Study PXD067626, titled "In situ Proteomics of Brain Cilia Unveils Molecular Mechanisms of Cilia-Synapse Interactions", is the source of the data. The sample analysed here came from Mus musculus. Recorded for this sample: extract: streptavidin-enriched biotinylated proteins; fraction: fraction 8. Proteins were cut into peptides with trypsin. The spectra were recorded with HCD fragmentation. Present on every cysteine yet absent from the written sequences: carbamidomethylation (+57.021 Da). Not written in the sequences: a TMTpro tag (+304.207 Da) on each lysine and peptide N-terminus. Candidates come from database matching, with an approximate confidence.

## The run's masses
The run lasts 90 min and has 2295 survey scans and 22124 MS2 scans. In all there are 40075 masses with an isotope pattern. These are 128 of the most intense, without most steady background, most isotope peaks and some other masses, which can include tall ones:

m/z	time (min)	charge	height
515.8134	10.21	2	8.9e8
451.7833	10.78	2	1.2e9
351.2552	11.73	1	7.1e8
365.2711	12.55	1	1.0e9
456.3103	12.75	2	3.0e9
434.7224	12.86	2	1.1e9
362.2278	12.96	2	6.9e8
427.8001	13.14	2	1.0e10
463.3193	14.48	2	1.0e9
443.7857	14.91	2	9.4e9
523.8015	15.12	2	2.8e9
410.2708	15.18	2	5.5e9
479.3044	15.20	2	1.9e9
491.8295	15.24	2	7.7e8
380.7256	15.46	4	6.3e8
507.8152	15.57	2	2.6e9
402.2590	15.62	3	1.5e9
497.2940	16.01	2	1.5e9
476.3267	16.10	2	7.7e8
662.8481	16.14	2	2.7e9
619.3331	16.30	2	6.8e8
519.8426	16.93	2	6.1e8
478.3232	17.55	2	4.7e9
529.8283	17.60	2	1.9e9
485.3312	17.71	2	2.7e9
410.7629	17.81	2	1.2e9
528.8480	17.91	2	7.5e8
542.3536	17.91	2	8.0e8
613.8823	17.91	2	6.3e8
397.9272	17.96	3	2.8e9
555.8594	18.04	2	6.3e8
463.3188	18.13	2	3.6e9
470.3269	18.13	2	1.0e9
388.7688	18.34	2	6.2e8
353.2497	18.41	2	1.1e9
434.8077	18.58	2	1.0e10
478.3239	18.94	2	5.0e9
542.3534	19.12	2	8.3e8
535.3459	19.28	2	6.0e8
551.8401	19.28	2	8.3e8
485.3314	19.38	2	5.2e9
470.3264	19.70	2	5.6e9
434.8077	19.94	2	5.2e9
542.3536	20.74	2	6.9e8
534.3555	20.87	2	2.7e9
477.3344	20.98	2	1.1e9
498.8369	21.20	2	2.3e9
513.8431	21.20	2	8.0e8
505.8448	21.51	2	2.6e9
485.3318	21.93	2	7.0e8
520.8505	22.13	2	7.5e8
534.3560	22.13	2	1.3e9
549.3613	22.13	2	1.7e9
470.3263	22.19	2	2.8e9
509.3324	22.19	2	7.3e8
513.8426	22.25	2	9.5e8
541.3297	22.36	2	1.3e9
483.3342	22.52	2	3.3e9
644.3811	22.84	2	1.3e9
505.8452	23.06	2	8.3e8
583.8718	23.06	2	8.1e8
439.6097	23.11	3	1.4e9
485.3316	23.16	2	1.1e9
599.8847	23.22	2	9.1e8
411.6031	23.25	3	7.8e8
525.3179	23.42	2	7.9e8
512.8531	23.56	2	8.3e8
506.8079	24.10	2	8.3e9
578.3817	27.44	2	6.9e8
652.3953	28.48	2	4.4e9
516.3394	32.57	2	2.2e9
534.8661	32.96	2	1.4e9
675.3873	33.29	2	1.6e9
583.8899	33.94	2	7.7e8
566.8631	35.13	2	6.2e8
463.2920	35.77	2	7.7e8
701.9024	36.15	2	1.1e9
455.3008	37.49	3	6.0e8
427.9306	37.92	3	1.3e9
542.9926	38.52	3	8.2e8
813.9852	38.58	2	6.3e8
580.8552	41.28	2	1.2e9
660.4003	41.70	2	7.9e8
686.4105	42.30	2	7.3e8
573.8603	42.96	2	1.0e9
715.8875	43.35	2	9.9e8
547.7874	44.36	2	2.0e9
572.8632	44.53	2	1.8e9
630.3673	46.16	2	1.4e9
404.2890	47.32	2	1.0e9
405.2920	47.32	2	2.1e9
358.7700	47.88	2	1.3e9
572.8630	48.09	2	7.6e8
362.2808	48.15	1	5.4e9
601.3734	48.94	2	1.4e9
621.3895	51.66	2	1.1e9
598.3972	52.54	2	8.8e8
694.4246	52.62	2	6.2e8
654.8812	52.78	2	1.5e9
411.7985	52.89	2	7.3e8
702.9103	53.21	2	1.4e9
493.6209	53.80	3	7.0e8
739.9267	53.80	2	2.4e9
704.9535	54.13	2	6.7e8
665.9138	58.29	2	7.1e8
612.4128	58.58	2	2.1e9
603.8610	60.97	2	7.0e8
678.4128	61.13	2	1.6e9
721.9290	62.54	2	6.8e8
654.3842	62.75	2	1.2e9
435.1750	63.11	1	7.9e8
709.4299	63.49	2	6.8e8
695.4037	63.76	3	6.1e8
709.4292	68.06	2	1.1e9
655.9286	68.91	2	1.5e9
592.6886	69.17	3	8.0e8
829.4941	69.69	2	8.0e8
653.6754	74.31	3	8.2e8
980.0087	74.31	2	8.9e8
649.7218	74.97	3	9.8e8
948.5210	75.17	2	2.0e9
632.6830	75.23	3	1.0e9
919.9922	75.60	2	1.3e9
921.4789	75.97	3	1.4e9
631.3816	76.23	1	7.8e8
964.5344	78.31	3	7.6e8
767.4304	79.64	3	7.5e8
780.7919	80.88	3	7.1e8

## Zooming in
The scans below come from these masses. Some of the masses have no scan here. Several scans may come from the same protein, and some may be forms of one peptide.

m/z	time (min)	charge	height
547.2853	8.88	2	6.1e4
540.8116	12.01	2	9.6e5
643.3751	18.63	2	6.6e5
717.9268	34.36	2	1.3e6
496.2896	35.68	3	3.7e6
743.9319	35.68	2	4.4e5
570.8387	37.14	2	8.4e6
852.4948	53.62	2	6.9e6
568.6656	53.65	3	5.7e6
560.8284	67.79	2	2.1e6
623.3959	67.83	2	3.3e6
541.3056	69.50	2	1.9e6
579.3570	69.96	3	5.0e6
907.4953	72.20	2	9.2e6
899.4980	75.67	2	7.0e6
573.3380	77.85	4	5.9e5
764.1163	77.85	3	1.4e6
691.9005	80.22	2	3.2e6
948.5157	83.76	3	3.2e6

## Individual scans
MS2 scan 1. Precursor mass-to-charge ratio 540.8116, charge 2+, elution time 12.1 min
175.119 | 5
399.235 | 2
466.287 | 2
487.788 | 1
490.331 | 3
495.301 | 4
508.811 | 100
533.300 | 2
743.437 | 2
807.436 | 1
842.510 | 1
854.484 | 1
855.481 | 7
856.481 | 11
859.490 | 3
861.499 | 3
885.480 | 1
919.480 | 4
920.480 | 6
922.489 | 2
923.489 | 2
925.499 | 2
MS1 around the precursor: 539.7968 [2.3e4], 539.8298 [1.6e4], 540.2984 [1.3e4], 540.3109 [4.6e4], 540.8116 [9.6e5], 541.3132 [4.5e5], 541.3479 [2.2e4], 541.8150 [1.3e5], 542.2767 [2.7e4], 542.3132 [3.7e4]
Annotation: {"175.12": "y1", "508.81": "precursor-CH4SO++", "743.44": "b5-CH4SO", "807.44": "b5", "842.51": "b6-CH4SO"}
Matches:
* GM(ox)VQAVR [0.90]
From: Cytosolic 10-formyltetrahydrofolate dehydrogenase (Aldh1l1, Q8R0Y6)

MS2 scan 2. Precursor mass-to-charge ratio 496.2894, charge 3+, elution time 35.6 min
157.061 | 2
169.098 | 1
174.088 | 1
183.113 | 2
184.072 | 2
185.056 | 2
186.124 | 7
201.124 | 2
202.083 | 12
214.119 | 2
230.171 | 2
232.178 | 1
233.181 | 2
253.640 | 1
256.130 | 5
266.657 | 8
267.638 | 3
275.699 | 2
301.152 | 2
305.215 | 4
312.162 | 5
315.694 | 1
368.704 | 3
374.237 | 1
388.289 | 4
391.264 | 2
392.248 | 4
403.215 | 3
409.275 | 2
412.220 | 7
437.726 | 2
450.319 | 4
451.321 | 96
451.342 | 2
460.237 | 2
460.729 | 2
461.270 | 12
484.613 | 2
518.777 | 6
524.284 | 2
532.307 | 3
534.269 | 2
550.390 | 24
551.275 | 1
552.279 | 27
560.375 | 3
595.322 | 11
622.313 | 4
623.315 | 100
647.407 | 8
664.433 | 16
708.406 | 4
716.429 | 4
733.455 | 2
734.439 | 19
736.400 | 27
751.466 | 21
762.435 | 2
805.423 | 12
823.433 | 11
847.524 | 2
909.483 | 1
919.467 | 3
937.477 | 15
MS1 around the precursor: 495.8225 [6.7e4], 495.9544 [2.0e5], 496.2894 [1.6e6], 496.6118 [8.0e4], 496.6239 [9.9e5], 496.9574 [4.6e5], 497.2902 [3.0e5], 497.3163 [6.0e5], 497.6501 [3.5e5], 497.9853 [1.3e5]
Annotation: {"174.09": "int. SN-CO", "183.11": "int. LS-H2O", "184.07": "int. SN-H2O", "186.12": "int. NV-CO", "201.12": "int. LS", "202.08": "int. SN", "214.12": "int. NV", "275.70": "y2++", "301.15": "int. SNV", "305.22": "whole tag", "392.25": "b1", "451.32": "y1", "524.28": "a2", "534.27": "b2-H2O", "550.39": "y2", "552.28": "b2", "595.32": "a3", "623.32": "b3", "647.41": "y3-NH3", "664.43": "y3", "708.41": "a4", "733.46": "y4-H2O", "734.44": "y4-NH3", "736.40": "b4", "751.47": "y4", "805.42": "b5-H2O", "823.43": "b5", "847.52": "y5-NH3", "909.48": "a6", "919.47": "b6-H2O", "937.48": "b6"}
Matches:
* SCALSNVK [0.99]
From: Cytosolic 10-formyltetrahydrofolate dehydrogenase (Aldh1l1, Q8R0Y6)

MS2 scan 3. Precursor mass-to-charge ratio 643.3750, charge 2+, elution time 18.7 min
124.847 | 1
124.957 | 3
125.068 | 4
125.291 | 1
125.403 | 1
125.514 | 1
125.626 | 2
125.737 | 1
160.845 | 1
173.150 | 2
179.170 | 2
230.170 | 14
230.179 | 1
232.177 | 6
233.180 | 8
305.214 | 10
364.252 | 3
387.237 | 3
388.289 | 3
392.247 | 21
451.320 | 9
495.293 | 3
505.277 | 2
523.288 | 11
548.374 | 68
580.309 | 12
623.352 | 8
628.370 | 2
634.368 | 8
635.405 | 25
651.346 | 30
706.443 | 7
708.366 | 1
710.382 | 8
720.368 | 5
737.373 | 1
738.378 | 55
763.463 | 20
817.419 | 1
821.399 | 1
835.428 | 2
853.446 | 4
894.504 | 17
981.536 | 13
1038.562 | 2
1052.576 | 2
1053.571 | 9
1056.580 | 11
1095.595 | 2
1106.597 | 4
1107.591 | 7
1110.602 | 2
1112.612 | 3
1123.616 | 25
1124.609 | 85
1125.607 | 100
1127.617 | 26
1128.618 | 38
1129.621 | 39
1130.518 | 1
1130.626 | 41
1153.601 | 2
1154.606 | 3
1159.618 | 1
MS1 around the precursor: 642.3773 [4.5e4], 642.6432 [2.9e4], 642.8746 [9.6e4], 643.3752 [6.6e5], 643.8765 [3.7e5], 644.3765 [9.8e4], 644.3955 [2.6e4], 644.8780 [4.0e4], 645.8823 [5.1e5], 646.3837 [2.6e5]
Annotation: {"305.21": "whole tag", "364.25": "a1", "392.25": "b1", "451.32": "y1", "495.29": "a2", "505.28": "b2-H2O", "523.29": "b2", "548.37": "y2", "580.31": "b3", "623.35": "a4", "634.37": "precursor-H2O++", "635.41": "y3", "651.35": "b4", "706.44": "y4", "710.38": "a5", "720.37": "b5-H2O", "738.38": "b5", "763.46": "y5", "817.42": "b6-H2O", "835.43": "b6", "894.50": "y6"}
Matches:
* SMGASPK [0.99]
From: E3 ubiquitin-protein ligase HECW2 (Hecw2, Q6I6G8)

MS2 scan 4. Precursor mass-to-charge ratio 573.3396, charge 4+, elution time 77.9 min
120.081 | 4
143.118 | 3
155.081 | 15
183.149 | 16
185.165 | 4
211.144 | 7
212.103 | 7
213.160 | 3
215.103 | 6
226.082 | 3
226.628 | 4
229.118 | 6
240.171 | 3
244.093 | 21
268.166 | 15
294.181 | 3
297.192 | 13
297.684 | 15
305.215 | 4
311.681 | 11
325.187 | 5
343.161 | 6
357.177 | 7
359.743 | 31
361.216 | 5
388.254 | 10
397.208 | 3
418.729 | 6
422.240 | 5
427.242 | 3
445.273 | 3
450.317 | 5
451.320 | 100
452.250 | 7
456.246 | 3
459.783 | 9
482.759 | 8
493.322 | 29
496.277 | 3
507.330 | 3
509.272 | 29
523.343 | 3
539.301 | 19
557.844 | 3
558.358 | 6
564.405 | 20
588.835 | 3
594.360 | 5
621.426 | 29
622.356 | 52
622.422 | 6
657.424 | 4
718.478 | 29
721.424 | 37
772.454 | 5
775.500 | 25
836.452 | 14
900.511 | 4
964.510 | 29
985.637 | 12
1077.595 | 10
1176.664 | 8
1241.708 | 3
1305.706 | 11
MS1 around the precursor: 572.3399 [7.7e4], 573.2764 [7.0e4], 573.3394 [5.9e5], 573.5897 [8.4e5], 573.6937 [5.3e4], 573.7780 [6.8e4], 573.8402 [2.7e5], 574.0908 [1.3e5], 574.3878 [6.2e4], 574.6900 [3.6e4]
Annotation: {"155.08": "int. GP", "183.15": "int. PL-CO", "185.17": "int. LV-CO", "211.14": "int. PL", "212.10": "int. GPG", "213.16": "int. LV", "215.10": "int. VD", "229.12": "int. VE", "244.09": "int. DQ", "268.17": "int. PLG", "305.22": "whole tag", "325.19": "int. LGPG", "343.16": "int. VDQ", "357.18": "int. DQL", "359.74": "y4++", "388.25": "y5++", "397.21": "int. EPLG", "422.24": "int. PLGPG", "445.27": "b2-CH4SO", "451.32": "y1", "452.25": "b1", "456.25": "int. LVDQ", "493.32": "y7++", "509.27": "b2", "557.84": "y8++", "558.36": "b3-CH4SO", "564.41": "y2", "594.36": "a3", "621.43": "y3", "622.36": "b3", "657.42": "b4-CH4SO", "718.48": "y4", "721.42": "b4", "772.45": "b5-CH4SO", "775.50": "y5", "836.45": "b5", "900.51": "b6-CH4SO", "964.51": "b6", "985.64": "y7", "1077.60": "b7", "1176.66": "b8", "1241.71": "b9-CH4SO", "1305.71": "b9"}
Matches:
* M(ox)GLVDQLVEPLGPGIK [0.99]
From: Trifunctional enzyme subunit alpha, mitochondrial (Hadha, Q8BMS1)

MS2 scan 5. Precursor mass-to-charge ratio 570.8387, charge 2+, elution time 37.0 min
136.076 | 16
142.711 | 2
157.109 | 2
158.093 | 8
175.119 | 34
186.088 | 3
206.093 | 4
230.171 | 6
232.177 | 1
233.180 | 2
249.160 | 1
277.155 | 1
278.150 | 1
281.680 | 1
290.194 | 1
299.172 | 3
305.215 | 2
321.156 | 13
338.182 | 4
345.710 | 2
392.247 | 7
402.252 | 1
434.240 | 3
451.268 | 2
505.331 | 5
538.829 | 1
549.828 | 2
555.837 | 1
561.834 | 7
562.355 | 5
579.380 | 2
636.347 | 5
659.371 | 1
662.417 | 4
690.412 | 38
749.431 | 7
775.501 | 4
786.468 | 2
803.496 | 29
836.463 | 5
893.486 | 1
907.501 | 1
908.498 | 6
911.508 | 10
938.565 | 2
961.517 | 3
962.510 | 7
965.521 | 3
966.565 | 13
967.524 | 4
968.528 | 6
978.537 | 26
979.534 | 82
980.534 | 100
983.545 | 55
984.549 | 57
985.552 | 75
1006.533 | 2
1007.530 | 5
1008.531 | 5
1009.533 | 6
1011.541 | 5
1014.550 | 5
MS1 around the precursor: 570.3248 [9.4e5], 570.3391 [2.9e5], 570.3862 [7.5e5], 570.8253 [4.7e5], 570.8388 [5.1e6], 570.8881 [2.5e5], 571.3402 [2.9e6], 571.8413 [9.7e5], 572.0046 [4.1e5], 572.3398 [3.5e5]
Annotation: {"136.08": "immonium Y", "157.11": "y1-H2O", "158.09": "y1-NH3", "175.12": "y1", "299.17": "int. LGQ", "305.22": "whole tag", "321.16": "y2-NH3", "338.18": "y2", "392.25": "b1", "434.24": "y3-NH3", "451.27": "y3", "505.33": "b2", "561.83": "precursor-H2O++", "562.36": "b3", "636.35": "y5", "662.42": "a4", "690.41": "b4", "749.43": "y6", "775.50": "a5", "786.47": "b5-NH3", "803.50": "b5", "938.57": "a6", "966.57": "b6"}
Matches:
* SLGQIYR [0.85]
* SLGQLYR [0.10]
From: Vesicular glutamate transporter 2 (Slc17a6, Q8BLE7) (or a close relative)

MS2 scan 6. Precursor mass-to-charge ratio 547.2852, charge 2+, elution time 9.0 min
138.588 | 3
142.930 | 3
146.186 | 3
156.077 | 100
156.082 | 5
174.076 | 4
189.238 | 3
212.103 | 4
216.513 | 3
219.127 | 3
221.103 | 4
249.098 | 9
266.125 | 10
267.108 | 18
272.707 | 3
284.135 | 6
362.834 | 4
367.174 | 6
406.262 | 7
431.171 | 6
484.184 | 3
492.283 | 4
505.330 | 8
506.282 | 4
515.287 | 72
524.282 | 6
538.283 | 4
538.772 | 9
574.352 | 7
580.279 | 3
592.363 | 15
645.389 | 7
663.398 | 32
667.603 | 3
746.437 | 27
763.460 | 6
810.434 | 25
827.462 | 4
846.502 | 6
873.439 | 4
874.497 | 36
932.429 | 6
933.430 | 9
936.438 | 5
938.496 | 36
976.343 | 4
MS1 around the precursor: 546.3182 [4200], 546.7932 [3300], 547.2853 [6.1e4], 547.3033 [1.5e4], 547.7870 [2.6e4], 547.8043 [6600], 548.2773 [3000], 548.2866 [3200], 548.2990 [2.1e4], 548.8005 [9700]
Annotation: {"156.08": "y1", "266.13": "y2-H2O", "267.11": "y2-NH3", "284.14": "y2", "367.17": "y3-CH4SO", "406.26": "b1", "431.17": "y3", "505.33": "b2", "515.29": "precursor-CH4SO++", "538.28": "precursor-H2O++", "538.77": "precursor-NH3++", "574.35": "b3-H2O", "592.36": "b3", "645.39": "b4-H2O", "663.40": "b4", "746.44": "b5-CH4SO", "810.43": "b5", "874.50": "b6-CH4SO", "938.50": "b6"}
Matches:
* TVSAM(ox)QH [0.99]
From: Pyridoxal kinase (Pdxk, Q8K183)

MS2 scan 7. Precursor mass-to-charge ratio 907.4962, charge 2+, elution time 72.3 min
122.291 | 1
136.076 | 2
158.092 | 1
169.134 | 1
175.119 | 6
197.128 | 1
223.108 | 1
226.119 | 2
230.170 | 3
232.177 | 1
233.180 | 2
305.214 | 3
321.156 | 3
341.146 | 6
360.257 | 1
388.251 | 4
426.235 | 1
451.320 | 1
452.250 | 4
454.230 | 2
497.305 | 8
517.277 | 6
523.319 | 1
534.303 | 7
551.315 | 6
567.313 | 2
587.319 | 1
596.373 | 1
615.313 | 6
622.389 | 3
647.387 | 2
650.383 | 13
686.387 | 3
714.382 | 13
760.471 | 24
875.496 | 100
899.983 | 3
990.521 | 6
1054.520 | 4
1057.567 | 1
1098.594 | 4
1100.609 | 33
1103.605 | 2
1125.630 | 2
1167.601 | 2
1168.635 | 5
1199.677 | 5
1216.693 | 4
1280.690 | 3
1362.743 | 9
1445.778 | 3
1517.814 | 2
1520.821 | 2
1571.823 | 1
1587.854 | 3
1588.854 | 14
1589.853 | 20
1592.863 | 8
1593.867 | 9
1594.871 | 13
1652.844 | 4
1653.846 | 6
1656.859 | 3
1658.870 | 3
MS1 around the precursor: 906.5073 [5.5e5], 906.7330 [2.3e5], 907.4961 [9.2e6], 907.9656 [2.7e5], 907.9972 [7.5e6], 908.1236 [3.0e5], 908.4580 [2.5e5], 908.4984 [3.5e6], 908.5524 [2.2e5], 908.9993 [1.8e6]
Annotation: {"136.08": "immonium Y", "158.09": "y1-NH3", "169.13": "int. VP-CO", "175.12": "y1", "197.13": "int. VP", "226.12": "int. PQ", "305.21": "whole tag", "321.16": "y2-NH3", "341.15": "int. PQD", "452.25": "b1", "454.23": "int. PQDL", "517.28": "y4-NH3", "534.30": "y4", "551.32": "b2-CH4SO", "567.31": "int. PQDLL", "587.32": "a2", "615.31": "b2", "647.39": "y5", "650.38": "b3-CH4SO", "686.39": "a3", "714.38": "b3", "760.47": "y6", "875.50": "y7", "990.52": "b6-CH4SO", "1054.52": "b6", "1100.61": "y9", "1103.61": "b7-CH4SO", "1167.60": "b7", "1199.68": "y10", "1216.69": "b8-CH4SO", "1280.69": "b8", "1362.74": "y11"}
Matches:
* M(ox)YVPQDLLPVYR [0.99]
From: Pyridoxal kinase (Pdxk, Q8K183)

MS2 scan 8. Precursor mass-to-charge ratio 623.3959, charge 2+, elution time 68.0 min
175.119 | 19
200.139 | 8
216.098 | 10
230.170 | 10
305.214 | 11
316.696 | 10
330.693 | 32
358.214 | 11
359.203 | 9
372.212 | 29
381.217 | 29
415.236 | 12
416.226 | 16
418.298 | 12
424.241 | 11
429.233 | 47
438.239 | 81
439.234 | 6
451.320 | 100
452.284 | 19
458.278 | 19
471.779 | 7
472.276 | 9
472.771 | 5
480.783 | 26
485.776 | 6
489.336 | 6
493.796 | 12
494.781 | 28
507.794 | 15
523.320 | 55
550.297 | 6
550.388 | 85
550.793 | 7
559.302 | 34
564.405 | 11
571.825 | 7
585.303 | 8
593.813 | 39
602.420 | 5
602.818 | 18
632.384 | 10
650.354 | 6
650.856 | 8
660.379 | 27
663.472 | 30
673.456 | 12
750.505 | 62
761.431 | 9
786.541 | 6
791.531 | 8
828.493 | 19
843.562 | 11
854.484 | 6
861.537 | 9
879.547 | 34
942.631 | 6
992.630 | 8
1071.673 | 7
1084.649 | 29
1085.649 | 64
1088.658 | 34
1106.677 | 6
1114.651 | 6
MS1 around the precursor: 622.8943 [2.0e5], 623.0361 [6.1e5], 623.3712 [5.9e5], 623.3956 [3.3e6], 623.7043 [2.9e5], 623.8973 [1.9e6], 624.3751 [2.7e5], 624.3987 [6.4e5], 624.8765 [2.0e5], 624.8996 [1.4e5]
Annotation: {"175.12": "y1", "305.21": "whole tag", "418.30": "b1", "489.34": "b2", "602.42": "b3", "673.46": "b4", "786.54": "b5", "828.49": "y8", "843.56": "b6", "942.63": "b7", "1071.67": "b8"}
Matches:
* IALALGVER [0.90]
From: Serine/threonine-protein phosphatase 2A 65 kDa regulatory subunit A alpha isoform (Ppp2r1a, Q76MZ3) (or a close relative)

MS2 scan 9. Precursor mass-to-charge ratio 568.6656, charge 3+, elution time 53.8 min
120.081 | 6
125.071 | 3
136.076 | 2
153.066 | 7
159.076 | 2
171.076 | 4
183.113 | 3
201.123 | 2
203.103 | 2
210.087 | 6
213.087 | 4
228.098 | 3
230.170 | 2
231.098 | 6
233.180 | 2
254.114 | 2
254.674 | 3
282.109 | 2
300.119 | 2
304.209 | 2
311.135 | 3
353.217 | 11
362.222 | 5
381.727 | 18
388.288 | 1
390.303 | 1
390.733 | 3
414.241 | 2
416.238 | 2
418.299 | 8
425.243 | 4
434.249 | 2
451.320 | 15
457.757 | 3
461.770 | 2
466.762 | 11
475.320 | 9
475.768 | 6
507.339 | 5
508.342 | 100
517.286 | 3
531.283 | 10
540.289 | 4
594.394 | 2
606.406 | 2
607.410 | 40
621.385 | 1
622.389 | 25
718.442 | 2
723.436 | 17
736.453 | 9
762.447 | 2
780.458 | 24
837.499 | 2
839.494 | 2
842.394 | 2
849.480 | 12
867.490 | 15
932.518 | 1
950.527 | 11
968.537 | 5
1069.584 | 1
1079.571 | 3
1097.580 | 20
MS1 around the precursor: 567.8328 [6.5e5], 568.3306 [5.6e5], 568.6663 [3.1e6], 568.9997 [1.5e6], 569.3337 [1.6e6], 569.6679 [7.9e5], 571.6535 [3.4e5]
Annotation: {"120.08": "immonium F", "159.08": "int. TG", "203.10": "int. TE-CO", "213.09": "int. TE-H2O", "231.10": "int. TE", "254.67": "y2++", "304.21": "y3++", "390.30": "a1", "418.30": "b1", "451.32": "y1", "475.32": "b2", "508.34": "y2", "594.39": "a3", "607.41": "y3", "622.39": "b3", "718.44": "y4-H2O", "723.44": "b4", "736.45": "y4", "762.45": "b5-H2O", "780.46": "b5", "837.50": "y5", "839.49": "a6", "849.48": "b6-H2O", "867.49": "b6", "950.53": "b7-H2O", "968.54": "b7", "1069.58": "a8", "1079.57": "b8-H2O", "1097.58": "b8"}
Matches:
* IGFTGSTEVGK [0.99]
From: Cytosolic 10-formyltetrahydrofolate dehydrogenase (Aldh1l1, Q8R0Y6)

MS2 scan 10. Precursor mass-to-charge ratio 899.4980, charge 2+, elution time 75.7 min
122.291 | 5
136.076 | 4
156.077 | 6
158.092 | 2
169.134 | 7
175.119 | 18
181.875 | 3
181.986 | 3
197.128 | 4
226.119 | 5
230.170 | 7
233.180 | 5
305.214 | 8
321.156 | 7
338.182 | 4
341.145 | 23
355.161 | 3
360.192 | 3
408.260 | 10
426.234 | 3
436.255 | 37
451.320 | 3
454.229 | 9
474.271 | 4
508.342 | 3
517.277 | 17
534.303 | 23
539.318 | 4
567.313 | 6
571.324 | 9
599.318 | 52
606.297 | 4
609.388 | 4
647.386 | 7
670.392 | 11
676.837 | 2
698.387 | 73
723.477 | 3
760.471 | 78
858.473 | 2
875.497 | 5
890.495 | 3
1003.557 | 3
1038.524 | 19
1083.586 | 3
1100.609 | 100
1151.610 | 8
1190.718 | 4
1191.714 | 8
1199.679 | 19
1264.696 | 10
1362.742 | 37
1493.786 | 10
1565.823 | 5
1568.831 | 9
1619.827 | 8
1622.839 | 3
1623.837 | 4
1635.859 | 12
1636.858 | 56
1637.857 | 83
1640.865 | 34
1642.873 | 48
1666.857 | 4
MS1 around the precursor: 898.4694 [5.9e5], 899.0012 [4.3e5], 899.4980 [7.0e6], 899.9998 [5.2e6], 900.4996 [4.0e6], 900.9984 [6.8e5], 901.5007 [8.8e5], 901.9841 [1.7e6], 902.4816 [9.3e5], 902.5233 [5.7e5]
Compared with scan 7, this peptide measures about 16.00 Da lighter. Shared peaks include scan 7's y1, y4, y5, y6, y7, y9, y10 and y11. Shifted by that mass: that scan's b1 to 436.26, b2 to 599.32, b3 to 698.39, b6 to 1038.52, b7 to 1151.61.
Annotation: {"136.08": "immonium Y", "158.09": "y1-NH3", "169.13": "int. VP-CO", "175.12": "y1", "197.13": "int. VP", "226.12": "int. PQ", "305.21": "whole tag", "321.16": "y2-NH3", "338.18": "y2", "341.15": "int. PQD", "360.19": "int. YVP", "408.26": "a1", "436.26": "b1", "454.23": "int. PQDL", "517.28": "y4-NH3", "534.30": "y4", "567.31": "int. PQDLL", "571.32": "a2", "599.32": "b2", "647.39": "y5", "670.39": "a3", "698.39": "b3", "760.47": "y6", "858.47": "y7-NH3", "875.50": "y7", "890.50": "precursor-H2O++", "1003.56": "y8", "1038.52": "b6", "1083.59": "y9-NH3", "1100.61": "y9", "1151.61": "b7", "1199.68": "y10", "1264.70": "b8", "1362.74": "y11"}
Matches:
* MYVPQDLLPVYR [0.99]
From: Pyridoxal kinase (Pdxk, Q8K183)

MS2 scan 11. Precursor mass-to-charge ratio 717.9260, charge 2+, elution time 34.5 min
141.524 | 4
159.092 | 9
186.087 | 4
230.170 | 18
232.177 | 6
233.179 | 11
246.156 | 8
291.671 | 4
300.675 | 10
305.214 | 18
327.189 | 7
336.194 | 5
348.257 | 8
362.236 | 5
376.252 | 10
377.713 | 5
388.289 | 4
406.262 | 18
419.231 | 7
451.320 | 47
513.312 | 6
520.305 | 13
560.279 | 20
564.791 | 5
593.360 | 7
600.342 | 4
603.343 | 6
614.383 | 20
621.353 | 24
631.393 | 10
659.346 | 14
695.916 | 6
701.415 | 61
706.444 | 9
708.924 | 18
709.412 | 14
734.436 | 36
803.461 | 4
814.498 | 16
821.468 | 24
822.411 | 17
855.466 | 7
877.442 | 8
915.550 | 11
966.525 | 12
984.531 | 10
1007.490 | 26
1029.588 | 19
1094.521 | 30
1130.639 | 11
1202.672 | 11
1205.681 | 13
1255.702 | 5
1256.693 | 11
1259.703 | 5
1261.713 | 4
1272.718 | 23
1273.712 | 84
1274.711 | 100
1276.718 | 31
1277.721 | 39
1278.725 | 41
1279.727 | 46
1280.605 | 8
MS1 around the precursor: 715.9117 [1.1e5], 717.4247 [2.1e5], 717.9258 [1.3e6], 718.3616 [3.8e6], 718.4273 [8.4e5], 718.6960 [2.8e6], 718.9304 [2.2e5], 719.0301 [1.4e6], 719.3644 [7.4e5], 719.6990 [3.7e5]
Annotation: {"305.21": "whole tag", "406.26": "b1", "451.32": "y1", "520.31": "b2", "593.36": "a3", "603.34": "b3-H2O", "614.38": "y2", "621.35": "b3", "701.42": "y3", "706.44": "a4", "708.92": "precursor-H2O++", "709.41": "precursor-NH3++", "734.44": "b4", "803.46": "b5-H2O", "814.50": "y4", "821.47": "b5", "915.55": "y5", "966.53": "b6-H2O", "984.53": "b6", "1029.59": "y6"}
Matches:
* TNTISYK [0.99]
From: DENN domain containing 4A (Dennd4a, E9Q8V6)

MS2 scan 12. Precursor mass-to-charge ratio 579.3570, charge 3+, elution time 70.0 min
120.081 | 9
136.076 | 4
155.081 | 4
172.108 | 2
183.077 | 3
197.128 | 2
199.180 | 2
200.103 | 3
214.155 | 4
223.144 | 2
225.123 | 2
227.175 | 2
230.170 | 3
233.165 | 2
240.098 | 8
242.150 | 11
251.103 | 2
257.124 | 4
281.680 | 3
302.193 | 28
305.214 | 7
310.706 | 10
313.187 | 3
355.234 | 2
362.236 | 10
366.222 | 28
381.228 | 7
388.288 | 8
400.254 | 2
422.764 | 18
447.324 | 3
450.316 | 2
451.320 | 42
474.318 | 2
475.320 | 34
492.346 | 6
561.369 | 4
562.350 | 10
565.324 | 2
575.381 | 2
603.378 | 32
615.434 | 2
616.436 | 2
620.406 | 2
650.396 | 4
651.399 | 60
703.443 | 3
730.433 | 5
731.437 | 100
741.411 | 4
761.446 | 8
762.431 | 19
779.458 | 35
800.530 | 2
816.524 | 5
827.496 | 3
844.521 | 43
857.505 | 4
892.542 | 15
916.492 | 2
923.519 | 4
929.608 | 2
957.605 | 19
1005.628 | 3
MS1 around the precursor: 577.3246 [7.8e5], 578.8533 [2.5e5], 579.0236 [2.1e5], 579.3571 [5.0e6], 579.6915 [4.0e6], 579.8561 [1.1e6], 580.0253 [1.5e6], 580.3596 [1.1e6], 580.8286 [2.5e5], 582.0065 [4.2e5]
Annotation: {"172.11": "int. QA-CO", "199.18": "int. LL-CO", "200.10": "int. QA", "214.16": "int. IQ-CO", "227.18": "int. LL", "242.15": "int. IQ", "257.12": "int. QQ", "281.68": "y2-H2O++", "305.21": "whole tag", "313.19": "int. LQA", "355.23": "int. QLL", "362.24": "b1", "381.23": "y4-H2O++", "447.32": "a2", "451.32": "y1", "475.32": "b2", "562.35": "y2-H2O", "575.38": "a3", "603.38": "b3", "651.40": "y3", "703.44": "a4", "731.44": "b4", "761.45": "y4-H2O", "762.43": "y4-NH3", "779.46": "y4", "816.52": "a5", "827.50": "b5-NH3", "844.52": "b5", "892.54": "y5", "929.61": "a6", "957.61": "b6", "1005.63": "y6"}
Matches:
* GIQQLLQAEK [0.99]
From: V-type proton ATPase subunit G 2 (Atp6v1g2, Q9WTT4) (or a close relative)

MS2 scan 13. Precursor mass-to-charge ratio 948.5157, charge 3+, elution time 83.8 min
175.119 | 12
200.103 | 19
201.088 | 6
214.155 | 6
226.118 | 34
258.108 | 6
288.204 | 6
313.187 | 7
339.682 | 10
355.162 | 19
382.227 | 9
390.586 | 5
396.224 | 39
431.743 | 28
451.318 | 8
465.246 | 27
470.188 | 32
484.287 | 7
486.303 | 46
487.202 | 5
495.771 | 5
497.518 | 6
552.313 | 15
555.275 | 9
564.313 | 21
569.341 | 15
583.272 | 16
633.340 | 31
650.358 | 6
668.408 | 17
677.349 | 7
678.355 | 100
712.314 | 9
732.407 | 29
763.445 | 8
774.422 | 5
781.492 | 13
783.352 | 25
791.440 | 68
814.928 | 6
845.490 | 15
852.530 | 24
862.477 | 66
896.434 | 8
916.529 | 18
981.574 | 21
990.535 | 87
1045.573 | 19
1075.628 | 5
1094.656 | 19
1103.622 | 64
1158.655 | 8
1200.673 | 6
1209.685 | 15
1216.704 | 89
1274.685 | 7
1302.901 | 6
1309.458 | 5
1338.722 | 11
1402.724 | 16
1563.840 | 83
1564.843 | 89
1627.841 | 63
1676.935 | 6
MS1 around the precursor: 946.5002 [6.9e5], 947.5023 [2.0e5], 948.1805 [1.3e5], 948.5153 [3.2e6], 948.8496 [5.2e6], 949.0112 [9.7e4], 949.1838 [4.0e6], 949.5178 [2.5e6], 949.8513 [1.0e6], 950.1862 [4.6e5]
Annotation: {"175.12": "y1", "200.10": "int. AQ", "201.09": "int. EA", "226.12": "int. PQ", "258.11": "int. QE", "288.20": "y2", "313.19": "int. IAQ", "355.16": "int. PQE", "465.25": "b1", "470.19": "int. PQED", "486.30": "y4", "487.20": "int. EDLE", "564.31": "b2", "569.34": "y5-CH4SO", "583.27": "int. PQEDL", "633.34": "y5", "650.36": "a3", "668.41": "y6-CH4SO", "678.36": "b3", "712.31": "int. PQEDLE", "732.41": "y6", "763.45": "a4", "774.42": "b4-NH3", "781.49": "y7-CH4SO", "791.44": "b4", "845.49": "y7", "852.53": "y8-CH4SO", "862.48": "b5", "916.53": "y8", "981.57": "y9-CH4SO", "990.54": "b6", "1045.57": "y9", "1075.63": "a7", "1094.66": "y10-CH4SO", "1103.62": "b7", "1158.66": "y10", "1209.69": "y11-CH4SO", "1216.70": "b8", "1338.72": "y12-CH4SO", "1402.72": "y12", "1563.84": "y14-CH4SO", "1564.84": "y14-CH4SO isotope", "1627.84": "y14"}
Matches:
* CVNIAQLLPQEDLEALVM(ox)PTLR [0.99]
From: Serine/threonine-protein phosphatase 2A 65 kDa regulatory subunit A alpha isoform (Ppp2r1a, Q76MZ3)

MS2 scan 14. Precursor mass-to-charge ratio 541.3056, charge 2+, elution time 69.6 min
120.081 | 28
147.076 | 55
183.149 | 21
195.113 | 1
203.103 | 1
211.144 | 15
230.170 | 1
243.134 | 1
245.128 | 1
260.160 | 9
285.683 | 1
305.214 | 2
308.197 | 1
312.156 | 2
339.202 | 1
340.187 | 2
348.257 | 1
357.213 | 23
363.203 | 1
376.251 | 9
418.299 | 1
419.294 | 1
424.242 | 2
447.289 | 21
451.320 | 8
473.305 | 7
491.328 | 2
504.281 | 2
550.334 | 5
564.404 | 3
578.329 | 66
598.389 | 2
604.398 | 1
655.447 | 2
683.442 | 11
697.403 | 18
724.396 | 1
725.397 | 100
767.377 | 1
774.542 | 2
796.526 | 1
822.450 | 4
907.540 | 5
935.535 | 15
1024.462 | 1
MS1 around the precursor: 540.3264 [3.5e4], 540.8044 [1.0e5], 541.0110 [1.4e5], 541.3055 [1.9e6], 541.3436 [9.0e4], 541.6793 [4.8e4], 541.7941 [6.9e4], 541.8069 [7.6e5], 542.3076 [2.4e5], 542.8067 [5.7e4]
Annotation: {"120.08": "immonium F", "147.08": "y1", "183.15": "int. PL-CO", "211.14": "int. PL", "243.13": "y2-NH3", "245.13": "int. FP", "260.16": "y2", "305.21": "whole tag", "339.20": "y3-H2O", "340.19": "y3-NH3", "348.26": "a1", "357.21": "y3", "376.25": "b1", "419.29": "a2", "447.29": "b2", "504.28": "y4", "550.33": "a3", "578.33": "b3", "697.40": "a4", "725.40": "b4", "822.45": "b5", "907.54": "a6", "935.54": "b6"}
Matches:
* AAMFPLQ [0.99]
From: Pyridoxal kinase (Pdxk, Q8K183)

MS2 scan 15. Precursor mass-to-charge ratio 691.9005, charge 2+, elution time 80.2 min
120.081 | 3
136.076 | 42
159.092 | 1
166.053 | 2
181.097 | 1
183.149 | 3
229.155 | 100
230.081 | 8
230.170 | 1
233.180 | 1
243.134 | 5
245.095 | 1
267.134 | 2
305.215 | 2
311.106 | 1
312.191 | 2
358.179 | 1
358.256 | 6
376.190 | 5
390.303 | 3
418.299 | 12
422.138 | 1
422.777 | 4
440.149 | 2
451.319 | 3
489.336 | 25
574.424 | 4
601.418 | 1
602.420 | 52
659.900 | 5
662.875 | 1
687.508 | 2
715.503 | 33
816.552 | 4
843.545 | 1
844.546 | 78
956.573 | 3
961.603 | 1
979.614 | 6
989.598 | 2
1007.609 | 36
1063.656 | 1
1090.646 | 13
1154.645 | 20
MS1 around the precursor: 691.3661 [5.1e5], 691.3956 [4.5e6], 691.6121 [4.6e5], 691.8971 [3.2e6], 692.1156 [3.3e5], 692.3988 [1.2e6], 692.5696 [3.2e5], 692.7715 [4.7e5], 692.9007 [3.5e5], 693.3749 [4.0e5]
Annotation: {"136.08": "immonium Y", "229.16": "y2", "243.13": "int. IE", "245.10": "int. M(ox)P", "305.22": "whole tag", "311.11": "int. YM(ox)", "312.19": "y3-CH4SO", "358.18": "y3-H2O", "376.19": "y3", "390.30": "a1", "418.30": "b1", "422.14": "int. EYM(ox)-H2O", "440.15": "int. EYM(ox)", "489.34": "b2", "574.42": "a3", "602.42": "b3", "659.90": "precursor-CH4SO++", "687.51": "a4", "715.50": "b4", "816.55": "a5", "844.55": "b5", "979.61": "a6", "989.60": "b6-H2O", "1007.61": "b6", "1090.65": "b7-CH4SO", "1154.65": "b7"}
Matches:
* LAIIEYM(ox)PL [0.99]
From: Serine/threonine-protein phosphatase 2A 65 kDa regulatory subunit A alpha isoform (Ppp2r1a, Q76MZ3) (or a close relative)

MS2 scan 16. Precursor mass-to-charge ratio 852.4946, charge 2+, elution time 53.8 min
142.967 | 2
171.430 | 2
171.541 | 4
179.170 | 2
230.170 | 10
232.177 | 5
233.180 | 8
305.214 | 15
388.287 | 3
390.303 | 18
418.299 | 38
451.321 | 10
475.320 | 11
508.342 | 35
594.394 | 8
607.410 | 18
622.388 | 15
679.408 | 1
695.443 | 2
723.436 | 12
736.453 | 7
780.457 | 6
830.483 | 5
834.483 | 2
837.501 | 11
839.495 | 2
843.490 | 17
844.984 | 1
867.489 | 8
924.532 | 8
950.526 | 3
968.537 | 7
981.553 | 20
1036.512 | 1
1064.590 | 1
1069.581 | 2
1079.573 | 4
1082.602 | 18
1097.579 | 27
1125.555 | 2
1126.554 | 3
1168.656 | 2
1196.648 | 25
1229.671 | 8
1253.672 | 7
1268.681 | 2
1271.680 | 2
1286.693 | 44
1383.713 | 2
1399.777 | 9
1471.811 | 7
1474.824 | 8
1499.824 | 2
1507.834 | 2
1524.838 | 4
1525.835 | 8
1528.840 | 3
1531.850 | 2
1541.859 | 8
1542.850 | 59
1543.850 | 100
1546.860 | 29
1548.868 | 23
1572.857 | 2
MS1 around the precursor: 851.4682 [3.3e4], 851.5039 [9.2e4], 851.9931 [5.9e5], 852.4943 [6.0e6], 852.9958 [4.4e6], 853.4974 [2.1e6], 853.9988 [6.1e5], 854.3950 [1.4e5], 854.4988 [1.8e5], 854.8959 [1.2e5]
Same neutral mass as scan 9, at another charge and at about the same time. Recurring here: scan 9's b6, b7, b8, y1, y2, y3, y4 and y5.
Annotation: {"305.21": "whole tag", "390.30": "a1", "418.30": "b1", "451.32": "y1", "475.32": "b2", "508.34": "y2", "594.39": "a3", "607.41": "y3", "622.39": "b3", "695.44": "a4", "723.44": "b4", "736.45": "y4", "780.46": "b5", "837.50": "y5", "839.50": "a6", "843.49": "precursor-H2O++", "867.49": "b6", "924.53": "y6", "950.53": "b7-H2O", "968.54": "b7", "981.55": "y7", "1064.59": "y8-H2O", "1069.58": "a8", "1079.57": "b8-H2O", "1082.60": "y8", "1097.58": "b8", "1168.66": "a9", "1196.65": "b9", "1229.67": "y9", "1253.67": "b10", "1268.68": "y10-H2O", "1286.69": "y10"}
Matches:
* IGFTGSTEVGK [0.99]
From: Cytosolic 10-formyltetrahydrofolate dehydrogenase (Aldh1l1, Q8R0Y6)

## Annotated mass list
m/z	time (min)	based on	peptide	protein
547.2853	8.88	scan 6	TVSAM(ox)QH	Pdxk
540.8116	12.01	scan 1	GM(ox)VQAVR	Aldh1l1
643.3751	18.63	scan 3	SMGASPK	Hecw2
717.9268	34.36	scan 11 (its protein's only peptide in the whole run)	TNTISYK	Dennd4a (rests on one peptide)
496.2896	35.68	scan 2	SCALSNVK	Aldh1l1
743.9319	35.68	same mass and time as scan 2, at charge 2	SCALSNVK	Aldh1l1
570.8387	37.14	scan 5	SLGQIYR	Slc17a6 (or a close relative)
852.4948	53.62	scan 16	IGFTGSTEVGK	Aldh1l1
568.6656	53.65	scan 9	IGFTGSTEVGK	Aldh1l1
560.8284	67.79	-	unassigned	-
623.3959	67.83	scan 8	IALALGVER	Ppp2r1a (or a close relative)
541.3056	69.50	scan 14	AAMFPLQ	Pdxk
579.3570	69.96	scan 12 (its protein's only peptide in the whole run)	GIQQLLQAEK	Atp6v1g2 (or a close relative) (rests on one peptide)
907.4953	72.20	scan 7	M(ox)YVPQDLLPVYR	Pdxk
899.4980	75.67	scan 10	MYVPQDLLPVYR	Pdxk
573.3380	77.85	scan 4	M(ox)GLVDQLVEPLGPGIK	Hadha
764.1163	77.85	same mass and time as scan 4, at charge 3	M(ox)GLVDQLVEPLGPGIK	Hadha
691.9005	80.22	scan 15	LAIIEYM(ox)PL	Ppp2r1a (or a close relative)
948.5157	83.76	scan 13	CVNIAQLLPQEDLEALVM(ox)PTLR	Ppp2r1a

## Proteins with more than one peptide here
- Scans 1, 2, 9 and 16: 3 peptides of Cytosolic 10-formyltetrahydrofolate dehydrogenase (Aldh1l1, Q8R0Y6). These scans cover residues 175-181, 646-656 and 661-668 of its 902 residues.
- Scans 6, 7, 10 and 14: 3 peptides of Pyridoxal kinase (Pdxk, Q8K183). These scans cover residues 23-29, 126-137 and 259-265 of its 312 residues.
- Scans 8, 13 and 15: 3 peptides of Serine/threonine-protein phosphatase 2A 65 kDa regulatory subunit A alpha isoform (Ppp2r1a, Q76MZ3). These scans cover residues 38-46, 228-249 and 421-429 of its 589 residues. 2 of the peptides could also come from a close relative.